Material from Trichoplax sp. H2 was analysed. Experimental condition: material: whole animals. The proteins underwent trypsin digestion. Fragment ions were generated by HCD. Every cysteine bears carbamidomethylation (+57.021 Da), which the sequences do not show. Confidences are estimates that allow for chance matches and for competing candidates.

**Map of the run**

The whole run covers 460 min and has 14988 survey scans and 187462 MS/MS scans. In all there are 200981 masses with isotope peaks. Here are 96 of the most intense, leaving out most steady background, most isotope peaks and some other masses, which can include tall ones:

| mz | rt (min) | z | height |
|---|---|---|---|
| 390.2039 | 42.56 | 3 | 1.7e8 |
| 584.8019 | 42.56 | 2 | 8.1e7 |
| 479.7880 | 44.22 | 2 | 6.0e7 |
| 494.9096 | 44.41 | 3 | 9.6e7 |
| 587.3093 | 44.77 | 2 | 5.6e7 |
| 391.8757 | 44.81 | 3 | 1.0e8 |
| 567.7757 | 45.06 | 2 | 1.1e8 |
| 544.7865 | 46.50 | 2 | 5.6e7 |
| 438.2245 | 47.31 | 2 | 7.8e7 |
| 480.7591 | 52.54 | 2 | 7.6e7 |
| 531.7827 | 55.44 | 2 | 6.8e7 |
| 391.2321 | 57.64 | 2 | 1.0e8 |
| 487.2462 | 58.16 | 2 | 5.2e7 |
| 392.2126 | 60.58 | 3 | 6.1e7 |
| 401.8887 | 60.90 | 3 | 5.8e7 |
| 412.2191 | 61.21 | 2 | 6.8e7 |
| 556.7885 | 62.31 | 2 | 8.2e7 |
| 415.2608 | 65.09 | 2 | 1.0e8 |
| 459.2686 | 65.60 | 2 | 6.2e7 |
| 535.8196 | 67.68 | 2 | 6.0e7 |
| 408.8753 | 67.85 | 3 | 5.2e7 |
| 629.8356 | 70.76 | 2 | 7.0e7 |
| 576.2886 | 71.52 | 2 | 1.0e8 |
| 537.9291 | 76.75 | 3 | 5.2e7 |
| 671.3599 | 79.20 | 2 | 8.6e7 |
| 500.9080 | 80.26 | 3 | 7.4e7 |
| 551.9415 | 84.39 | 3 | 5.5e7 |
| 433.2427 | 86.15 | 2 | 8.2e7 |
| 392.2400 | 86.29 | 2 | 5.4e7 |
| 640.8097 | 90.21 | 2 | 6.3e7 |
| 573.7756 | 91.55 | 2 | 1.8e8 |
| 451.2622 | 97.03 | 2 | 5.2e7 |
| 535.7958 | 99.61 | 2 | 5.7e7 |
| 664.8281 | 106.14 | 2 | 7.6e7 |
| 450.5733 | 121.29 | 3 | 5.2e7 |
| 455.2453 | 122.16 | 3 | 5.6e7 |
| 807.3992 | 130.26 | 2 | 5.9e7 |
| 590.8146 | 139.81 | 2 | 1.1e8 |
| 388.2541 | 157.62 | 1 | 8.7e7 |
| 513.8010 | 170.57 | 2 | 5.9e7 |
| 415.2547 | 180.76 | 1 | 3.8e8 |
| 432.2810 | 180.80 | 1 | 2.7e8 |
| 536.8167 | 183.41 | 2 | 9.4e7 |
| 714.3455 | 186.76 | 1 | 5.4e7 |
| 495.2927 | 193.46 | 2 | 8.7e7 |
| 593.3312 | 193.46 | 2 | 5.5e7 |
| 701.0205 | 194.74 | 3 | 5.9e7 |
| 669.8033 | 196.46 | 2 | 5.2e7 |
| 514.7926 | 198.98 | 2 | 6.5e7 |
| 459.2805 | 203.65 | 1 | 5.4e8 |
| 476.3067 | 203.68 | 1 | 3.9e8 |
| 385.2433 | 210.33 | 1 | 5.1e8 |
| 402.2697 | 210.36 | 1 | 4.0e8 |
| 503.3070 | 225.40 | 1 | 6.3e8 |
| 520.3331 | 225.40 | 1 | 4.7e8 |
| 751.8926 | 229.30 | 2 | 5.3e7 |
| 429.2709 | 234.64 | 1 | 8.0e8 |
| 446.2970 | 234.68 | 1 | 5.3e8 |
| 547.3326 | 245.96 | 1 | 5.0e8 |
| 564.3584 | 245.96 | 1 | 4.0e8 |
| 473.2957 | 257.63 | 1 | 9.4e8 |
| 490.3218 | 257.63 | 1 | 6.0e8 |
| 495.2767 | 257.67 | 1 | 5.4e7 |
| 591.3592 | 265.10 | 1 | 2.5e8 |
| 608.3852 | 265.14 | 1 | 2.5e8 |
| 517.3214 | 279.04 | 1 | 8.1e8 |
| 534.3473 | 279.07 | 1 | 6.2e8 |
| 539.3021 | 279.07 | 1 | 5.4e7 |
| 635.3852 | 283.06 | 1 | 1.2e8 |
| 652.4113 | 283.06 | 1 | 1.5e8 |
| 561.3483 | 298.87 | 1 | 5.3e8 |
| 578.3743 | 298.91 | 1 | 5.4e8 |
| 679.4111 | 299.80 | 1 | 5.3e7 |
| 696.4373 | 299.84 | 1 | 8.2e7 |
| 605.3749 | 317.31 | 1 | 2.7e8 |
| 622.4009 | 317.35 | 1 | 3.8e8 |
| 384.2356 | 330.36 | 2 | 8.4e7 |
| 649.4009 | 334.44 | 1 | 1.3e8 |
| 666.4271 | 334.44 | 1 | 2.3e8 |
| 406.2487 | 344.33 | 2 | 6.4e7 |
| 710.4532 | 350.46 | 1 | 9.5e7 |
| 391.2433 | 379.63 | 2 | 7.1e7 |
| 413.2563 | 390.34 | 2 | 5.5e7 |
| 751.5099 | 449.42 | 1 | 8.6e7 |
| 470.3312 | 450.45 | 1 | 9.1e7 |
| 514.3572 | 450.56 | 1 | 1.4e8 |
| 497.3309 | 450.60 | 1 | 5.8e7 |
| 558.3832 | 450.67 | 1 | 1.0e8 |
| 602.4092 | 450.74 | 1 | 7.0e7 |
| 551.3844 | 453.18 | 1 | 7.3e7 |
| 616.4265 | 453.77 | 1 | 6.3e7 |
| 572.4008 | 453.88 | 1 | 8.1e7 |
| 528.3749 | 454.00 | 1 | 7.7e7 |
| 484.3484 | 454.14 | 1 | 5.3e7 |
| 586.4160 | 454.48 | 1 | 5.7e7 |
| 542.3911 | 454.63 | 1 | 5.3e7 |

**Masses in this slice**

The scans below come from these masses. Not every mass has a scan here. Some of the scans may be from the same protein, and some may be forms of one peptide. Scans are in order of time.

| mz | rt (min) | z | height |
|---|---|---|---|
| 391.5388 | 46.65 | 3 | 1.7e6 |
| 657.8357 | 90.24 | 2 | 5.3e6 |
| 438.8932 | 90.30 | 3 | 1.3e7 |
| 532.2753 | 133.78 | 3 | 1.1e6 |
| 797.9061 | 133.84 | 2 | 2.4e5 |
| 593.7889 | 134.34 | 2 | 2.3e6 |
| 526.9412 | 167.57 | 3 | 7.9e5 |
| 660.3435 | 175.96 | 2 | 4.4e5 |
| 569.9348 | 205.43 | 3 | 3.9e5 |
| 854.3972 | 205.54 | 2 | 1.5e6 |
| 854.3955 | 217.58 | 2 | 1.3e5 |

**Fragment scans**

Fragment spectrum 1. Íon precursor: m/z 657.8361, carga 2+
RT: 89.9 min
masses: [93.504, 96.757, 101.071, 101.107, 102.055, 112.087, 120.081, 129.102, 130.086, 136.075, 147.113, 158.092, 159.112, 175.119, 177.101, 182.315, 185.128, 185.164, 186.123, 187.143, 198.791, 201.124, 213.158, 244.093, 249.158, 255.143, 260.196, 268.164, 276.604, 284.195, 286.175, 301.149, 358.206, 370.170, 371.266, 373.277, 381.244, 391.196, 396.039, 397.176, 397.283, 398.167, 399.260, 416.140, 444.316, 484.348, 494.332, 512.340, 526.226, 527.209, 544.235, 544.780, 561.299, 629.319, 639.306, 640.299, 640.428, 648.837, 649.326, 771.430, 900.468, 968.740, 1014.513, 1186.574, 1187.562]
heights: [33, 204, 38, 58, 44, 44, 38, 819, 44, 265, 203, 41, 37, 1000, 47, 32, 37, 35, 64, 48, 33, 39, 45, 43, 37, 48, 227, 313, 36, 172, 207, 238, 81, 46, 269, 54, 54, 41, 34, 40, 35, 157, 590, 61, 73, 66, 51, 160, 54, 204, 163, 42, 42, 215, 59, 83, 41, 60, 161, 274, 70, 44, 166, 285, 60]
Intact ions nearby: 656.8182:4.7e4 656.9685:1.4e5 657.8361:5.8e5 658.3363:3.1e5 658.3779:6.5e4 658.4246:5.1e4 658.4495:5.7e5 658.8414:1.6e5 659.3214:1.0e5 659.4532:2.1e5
Possible identities:
#1 KGDNEIPGLTDR (near certain)
Fragment assignments: a1 at 101.11, immonium E at 102.06, immonium R-17 at 112.09, y1-17 at 158.09, y1 at 175.12, b2 at 186.12, internal IPG at 268.16, b3 at 301.15, y3 at 391.20, b4-18 at 397.18, b4-17 at 398.17, internal GDNE at 416.14, b5-18 at 526.23, b5-17 at 527.21, b5 at 544.24, y5 at 561.30, b6-18 at 639.31, b6-17 at 640.30, p-18(2+) at 648.84, p-17(2+) at 649.33, y7 at 771.43, y8 at 900.47, y9 at 1014.51, y11 at 1186.57

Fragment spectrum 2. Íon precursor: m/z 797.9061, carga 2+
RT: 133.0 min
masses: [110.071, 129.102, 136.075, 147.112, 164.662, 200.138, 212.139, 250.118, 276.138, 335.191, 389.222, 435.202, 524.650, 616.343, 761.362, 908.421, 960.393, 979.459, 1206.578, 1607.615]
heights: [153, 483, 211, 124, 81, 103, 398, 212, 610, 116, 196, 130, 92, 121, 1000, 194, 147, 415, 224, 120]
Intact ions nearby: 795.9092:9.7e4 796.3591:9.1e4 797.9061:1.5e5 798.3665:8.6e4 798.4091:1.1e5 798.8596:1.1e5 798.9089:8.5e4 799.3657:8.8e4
Possible identities:
#1 M[Oxidation]KLNIAFPATGCQK (near certain)
Fragment assignments: y1-18 at 129.10, y1 at 147.11, b2-64 at 212.14, b2 at 276.14, b3 at 389.22, y3 at 435.20, b5 at 616.34, y7 at 761.36, y8 at 908.42, y9 at 979.46, y11 at 1206.58

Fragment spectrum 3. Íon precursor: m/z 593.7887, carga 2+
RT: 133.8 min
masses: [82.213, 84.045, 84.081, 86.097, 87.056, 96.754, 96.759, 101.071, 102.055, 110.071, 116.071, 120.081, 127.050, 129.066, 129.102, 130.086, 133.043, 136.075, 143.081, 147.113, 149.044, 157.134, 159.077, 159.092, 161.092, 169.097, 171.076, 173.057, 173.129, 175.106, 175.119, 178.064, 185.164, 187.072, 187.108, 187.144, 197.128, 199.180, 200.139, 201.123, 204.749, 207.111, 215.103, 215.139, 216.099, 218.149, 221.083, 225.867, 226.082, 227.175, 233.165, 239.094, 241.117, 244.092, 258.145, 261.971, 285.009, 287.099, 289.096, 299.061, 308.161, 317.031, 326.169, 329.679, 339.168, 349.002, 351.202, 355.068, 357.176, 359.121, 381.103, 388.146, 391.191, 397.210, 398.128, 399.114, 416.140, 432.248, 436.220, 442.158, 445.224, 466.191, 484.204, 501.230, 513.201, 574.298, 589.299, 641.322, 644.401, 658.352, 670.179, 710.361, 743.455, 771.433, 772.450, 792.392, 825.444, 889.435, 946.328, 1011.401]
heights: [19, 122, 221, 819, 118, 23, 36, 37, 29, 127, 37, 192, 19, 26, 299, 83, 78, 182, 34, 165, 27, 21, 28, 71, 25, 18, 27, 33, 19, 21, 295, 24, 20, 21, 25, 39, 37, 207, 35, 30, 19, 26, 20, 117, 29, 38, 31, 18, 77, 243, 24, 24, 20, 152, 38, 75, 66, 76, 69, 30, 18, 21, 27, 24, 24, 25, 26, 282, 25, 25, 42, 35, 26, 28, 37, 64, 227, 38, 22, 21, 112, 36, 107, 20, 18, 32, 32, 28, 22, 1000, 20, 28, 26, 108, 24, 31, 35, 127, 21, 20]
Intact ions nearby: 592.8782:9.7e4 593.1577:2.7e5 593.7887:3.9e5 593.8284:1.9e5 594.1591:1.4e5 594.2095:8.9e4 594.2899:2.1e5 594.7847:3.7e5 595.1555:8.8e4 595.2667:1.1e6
Relative to scan 1, the neutral mass is about 128.09 Da lighter. Shared peaks include scan 1's y1, y3 and y7. Moved by the same mass: scan 1's b3 to 173.06 (b2 here), b5 to 416.14 (b4 here).
Possible identities:
#1 GDNEIPGLTDR (near certain)
Fragment assignments: immonium E-18 at 84.05, immonium L/I at 86.10, immonium N at 87.06, immonium E at 102.06, b2 at 173.06, y1 at 175.12, b3 at 287.10, y6(2+) at 329.68, internal NEI-18 at 339.17, internal NEI at 357.18, internal DNE at 359.12, a4 at 388.15, y3 at 391.19, internal EIPG at 397.21, b4-18 at 398.13, b4-17 at 399.11, b4 at 416.14, y6-17 at 641.32, y6 at 658.35, y7 at 771.43

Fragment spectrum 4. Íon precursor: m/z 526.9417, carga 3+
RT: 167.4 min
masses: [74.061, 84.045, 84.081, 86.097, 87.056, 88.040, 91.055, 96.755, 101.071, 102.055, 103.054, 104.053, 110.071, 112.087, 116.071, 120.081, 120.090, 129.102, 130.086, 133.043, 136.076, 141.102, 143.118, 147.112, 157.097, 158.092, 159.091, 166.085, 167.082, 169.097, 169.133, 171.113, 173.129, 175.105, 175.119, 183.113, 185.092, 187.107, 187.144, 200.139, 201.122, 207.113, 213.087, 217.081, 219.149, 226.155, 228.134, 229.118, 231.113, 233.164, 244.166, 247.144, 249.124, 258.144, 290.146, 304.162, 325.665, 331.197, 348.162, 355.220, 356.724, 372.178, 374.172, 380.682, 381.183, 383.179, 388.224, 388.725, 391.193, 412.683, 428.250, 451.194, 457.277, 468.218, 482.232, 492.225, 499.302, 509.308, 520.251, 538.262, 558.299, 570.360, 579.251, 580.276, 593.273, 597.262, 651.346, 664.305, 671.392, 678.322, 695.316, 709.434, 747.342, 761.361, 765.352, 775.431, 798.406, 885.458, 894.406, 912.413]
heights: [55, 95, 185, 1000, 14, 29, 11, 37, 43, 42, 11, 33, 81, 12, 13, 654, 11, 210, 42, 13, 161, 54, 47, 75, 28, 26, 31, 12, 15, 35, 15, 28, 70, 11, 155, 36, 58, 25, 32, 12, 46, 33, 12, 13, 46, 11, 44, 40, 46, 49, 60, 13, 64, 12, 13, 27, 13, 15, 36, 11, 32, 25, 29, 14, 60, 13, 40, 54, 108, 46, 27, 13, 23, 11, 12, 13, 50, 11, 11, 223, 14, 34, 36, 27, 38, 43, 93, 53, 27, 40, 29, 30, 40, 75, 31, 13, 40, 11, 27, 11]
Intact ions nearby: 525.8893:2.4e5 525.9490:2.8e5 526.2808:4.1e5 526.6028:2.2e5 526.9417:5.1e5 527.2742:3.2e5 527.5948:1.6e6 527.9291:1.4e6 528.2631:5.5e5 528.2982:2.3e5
Possible identities:
#1 MKLNIAFPATGCQK (very likely)
Fragment assignments: y1(2+) at 74.06, immonium Q-17 at 84.05, immonium K-17 at 84.08, immonium L/I at 86.10, immonium N at 87.06, immonium Q at 101.07, immonium M at 104.05, immonium F at 120.08, y1-18 at 129.10, y1-17 at 130.09, immonium C(cam) at 133.04, internal PA-28 at 141.10, y1 at 147.11, internal PA at 169.10, internal LN-28 at 200.14, internal LN at 228.13, y2-17 at 258.14, b3-18 at 355.22, y7-18(2+) at 372.18, y7(2+) at 381.18, y4 at 492.23, y10-17(2+) at 538.26, y5 at 593.27, y12-18(2+) at 651.35, y6 at 664.31, b6 at 671.39, y7 at 761.36

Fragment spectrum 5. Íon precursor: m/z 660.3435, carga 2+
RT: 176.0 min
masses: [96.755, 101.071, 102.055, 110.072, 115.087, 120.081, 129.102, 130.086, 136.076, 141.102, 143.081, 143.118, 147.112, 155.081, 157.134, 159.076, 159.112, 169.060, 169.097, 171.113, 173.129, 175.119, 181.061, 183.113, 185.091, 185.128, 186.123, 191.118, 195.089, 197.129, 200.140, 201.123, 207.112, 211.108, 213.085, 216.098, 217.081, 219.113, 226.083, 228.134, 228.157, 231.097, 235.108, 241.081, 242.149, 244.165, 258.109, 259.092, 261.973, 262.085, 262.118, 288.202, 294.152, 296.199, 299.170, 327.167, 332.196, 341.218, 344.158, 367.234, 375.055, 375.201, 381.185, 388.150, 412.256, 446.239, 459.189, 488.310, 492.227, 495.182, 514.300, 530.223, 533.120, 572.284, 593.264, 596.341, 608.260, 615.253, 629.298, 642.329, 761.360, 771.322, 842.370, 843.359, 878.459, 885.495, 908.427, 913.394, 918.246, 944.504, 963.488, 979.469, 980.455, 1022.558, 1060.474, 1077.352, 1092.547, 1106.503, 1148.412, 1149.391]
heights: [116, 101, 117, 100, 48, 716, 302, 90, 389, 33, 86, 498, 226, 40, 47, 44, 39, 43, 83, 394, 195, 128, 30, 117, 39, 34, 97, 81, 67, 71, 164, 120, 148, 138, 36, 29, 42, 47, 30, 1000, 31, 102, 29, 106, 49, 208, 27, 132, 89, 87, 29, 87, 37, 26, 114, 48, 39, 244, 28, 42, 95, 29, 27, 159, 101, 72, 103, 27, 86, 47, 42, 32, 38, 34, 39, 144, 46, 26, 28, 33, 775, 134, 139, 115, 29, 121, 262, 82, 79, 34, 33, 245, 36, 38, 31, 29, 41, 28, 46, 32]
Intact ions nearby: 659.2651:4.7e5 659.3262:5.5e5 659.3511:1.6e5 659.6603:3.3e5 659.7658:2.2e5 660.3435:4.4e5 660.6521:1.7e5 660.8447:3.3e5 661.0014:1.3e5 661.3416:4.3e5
Compared with scan 4, the neutral mass is about 259.13 Da lighter. The peaks in common include that scan's y1, y4, y5, y7 and y7(2+). Moved by the same mass: that scan's b6 to 412.26 (b4 here).
Possible identities:
#1 LNIAFPATGCQK (near certain)
Fragment assignments: immonium Q at 101.07, immonium F at 120.08, y1-18 at 129.10, y1-17 at 130.09, y1 at 147.11, a2 at 200.14, b2-17 at 211.11, b2 at 228.13, internal NIA at 299.17, internal PATG at 327.17, internal IAF at 332.20, b3 at 341.22, y7(2+) at 381.19, b4 at 412.26, internal NIAF at 446.24, y4 at 492.23, y5 at 593.26, internal PATGCQ at 615.25, y7 at 761.36, b9 at 885.50, y8 at 908.43, y9 at 979.47, y10 at 1092.55

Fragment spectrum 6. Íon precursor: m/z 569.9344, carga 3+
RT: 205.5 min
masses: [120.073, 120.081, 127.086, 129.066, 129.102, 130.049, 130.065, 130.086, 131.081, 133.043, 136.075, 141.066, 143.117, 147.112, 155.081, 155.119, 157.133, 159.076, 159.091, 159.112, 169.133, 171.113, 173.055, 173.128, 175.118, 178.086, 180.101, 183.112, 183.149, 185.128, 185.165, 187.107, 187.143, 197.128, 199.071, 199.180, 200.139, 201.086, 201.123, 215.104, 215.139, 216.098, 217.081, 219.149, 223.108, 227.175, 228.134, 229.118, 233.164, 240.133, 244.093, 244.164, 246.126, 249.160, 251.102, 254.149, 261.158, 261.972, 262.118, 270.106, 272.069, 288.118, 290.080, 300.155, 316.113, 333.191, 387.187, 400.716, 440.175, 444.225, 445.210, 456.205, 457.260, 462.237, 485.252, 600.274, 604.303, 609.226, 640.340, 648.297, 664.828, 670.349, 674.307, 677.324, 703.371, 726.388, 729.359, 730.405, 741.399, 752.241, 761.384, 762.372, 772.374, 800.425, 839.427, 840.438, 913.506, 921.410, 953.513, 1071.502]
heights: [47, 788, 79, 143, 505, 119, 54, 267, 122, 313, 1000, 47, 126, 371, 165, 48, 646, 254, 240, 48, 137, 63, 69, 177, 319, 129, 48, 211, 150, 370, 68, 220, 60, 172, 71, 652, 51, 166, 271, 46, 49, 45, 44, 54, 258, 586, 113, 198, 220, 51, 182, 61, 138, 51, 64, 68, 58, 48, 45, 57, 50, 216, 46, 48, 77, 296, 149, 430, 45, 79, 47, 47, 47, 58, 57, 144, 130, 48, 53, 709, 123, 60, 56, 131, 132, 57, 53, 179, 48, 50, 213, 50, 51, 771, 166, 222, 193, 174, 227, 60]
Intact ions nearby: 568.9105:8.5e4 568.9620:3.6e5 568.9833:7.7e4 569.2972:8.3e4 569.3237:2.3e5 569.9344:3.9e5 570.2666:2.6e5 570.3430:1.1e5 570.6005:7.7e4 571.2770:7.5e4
Possible identities:
#1 ISAEVSAECLGEEWK (near certain)
Fragment assignments: y1-18 at 129.10, y1-17 at 130.09, immonium C(cam) at 133.04, y1 at 147.11, immonium W at 159.09, a2 at 173.13, b2-18 at 183.11, b2 at 201.12, y3-17(2+) at 223.11, a3 at 244.16, b3-18 at 254.15, internal SAE-18 at 270.11, internal SAE at 288.12, internal AEV at 300.16, internal GEE at 316.11, y2 at 333.19, internal SAEV at 387.19, y3-18 at 444.23, y3-17 at 445.21, y3 at 462.24, y5 at 648.30, y6 at 761.38, y7 at 921.41

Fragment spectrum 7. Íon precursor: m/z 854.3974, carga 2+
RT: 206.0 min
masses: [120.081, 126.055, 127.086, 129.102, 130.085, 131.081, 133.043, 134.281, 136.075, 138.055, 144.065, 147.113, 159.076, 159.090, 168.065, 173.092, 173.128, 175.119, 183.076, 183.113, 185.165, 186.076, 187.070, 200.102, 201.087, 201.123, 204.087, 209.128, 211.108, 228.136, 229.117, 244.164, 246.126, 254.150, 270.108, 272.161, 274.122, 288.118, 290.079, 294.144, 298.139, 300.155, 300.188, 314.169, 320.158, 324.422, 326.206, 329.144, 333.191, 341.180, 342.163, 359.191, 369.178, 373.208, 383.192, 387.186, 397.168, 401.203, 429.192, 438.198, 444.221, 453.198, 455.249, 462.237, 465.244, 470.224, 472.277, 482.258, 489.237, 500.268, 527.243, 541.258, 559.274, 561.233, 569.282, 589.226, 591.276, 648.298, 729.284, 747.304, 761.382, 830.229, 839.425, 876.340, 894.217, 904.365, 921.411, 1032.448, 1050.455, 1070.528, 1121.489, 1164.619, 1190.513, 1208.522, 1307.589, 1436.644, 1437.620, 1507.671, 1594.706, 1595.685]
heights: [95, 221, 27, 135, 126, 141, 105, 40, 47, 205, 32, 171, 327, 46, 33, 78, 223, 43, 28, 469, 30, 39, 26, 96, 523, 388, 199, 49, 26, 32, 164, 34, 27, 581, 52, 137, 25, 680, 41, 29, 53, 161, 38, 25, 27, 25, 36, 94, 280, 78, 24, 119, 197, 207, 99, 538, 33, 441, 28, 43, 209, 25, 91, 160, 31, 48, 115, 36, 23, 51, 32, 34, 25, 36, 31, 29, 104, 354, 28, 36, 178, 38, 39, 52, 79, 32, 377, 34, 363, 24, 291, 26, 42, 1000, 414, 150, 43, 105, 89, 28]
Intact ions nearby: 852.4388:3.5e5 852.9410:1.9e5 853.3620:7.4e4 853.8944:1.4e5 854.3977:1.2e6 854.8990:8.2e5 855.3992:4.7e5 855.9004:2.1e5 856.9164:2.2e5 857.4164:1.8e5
The same neutral mass as scan 6, in a different charge state. Recurring here: that scan's b2, y1, y2, y3, y5, y6 and y7.
Possible identities:
#1 ISAEVSAECLGEEWK (near certain)
Fragment assignments: y1-18 at 129.10, y1-17 at 130.09, internal SA-28 at 131.08, immonium C(cam) at 133.04, y1 at 147.11, internal SA at 159.08, immonium W at 159.09, internal AE-28 at 173.09, a2 at 173.13, internal AE-18 at 183.08, b2-18 at 183.11, internal GE at 187.07, internal AE at 201.09, b2 at 201.12, internal EV-18 at 211.11, internal EV at 229.12, a3 at 244.16, internal CL-28 at 246.13, b3-18 at 254.15, internal SAE-18 at 270.11, b3 at 272.16, internal CL at 274.12, internal SAE at 288.12, internal EC at 290.08, internal AEV at 300.16, y2 at 333.19, a4 at 373.21, b4-18 at 383.19, internal SAEV at 387.19, b4 at 401.20, y3-18 at 444.22, y3 at 462.24, a5 at 472.28, b5-18 at 482.26, b5 at 500.27, y4 at 591.28, y5 at 648.30, y6 at 761.38, y7 at 921.41, y8-18 at 1032.45, y8 at 1050.46, y9 at 1121.49, y10-18 at 1190.51, y10 at 1208.52, y11 at 1307.59, y12 at 1436.64, y13 at 1507.67, y14 at 1594.71

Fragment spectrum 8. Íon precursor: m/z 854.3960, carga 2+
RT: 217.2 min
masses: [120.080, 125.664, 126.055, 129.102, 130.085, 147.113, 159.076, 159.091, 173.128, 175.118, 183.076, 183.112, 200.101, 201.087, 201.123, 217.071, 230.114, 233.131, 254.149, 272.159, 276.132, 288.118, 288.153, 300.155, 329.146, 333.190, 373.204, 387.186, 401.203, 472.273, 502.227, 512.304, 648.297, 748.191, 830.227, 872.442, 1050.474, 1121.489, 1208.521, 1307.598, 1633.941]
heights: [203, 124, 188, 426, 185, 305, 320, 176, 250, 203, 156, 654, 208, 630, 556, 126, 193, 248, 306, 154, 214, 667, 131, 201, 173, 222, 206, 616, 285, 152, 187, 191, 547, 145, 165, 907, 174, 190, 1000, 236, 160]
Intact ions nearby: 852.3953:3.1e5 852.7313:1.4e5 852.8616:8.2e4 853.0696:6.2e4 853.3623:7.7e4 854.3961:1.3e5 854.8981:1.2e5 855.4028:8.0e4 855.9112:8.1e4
The same precursor as scan 7, but 11 min later. The peaks in common include that scan's b3, b4, y1, y2, y5, y9, y10 and y11.
Possible identities:
#1 ISAEVSAECLGEEWK (near certain)
Fragment assignments: y1-18 at 129.10, y1-17 at 130.09, y1 at 147.11, internal SA at 159.08, immonium W at 159.09, a2 at 173.13, internal AE-18 at 183.08, b2-18 at 183.11, internal AE at 201.09, b2 at 201.12, b3-18 at 254.15, b3 at 272.16, internal SAE at 288.12, internal AEV at 300.16, y2 at 333.19, a4 at 373.20, internal SAEV at 387.19, b4 at 401.20, y5 at 648.30, y9 at 1121.49, y10 at 1208.52, y11 at 1307.60

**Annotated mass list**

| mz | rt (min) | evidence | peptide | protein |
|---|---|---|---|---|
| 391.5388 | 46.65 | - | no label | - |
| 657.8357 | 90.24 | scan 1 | KGDNEIPGLTDR | 40S ribosomal protein S6 (B3RSK1) |
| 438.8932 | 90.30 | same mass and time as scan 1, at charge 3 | KGDNEIPGLTDR | 40S ribosomal protein S6 (B3RSK1) |
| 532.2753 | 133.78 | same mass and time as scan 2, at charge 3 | M[Oxidation]KLNIAFPATGCQK | 40S ribosomal protein S6 (B3RSK1) |
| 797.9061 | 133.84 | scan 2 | M[Oxidation]KLNIAFPATGCQK | 40S ribosomal protein S6 (B3RSK1) |
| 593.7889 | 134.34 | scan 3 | GDNEIPGLTDR | 40S ribosomal protein S6 (B3RSK1) |
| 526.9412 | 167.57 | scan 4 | MKLNIAFPATGCQK | 40S ribosomal protein S6 (B3RSK1) |
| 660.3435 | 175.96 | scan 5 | LNIAFPATGCQK | 40S ribosomal protein S6 (B3RSK1) |
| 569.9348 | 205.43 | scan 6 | ISAEVSAECLGEEWK | 40S ribosomal protein S6 (B3RSK1) |
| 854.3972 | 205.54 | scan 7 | ISAEVSAECLGEEWK | 40S ribosomal protein S6 (B3RSK1) |
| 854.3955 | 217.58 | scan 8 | ISAEVSAECLGEEWK | 40S ribosomal protein S6 (B3RSK1) |

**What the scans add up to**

- Scans 1, 2, 3, 4, 5, 6, 7 and 8: 5 peptides of 40S ribosomal protein S6 (TRIADDRAFT_63768, B3RSK1, Trichoplax adhaerens). These scans cover residues 39-52, 70-84 and 154-165 of its 280 residues.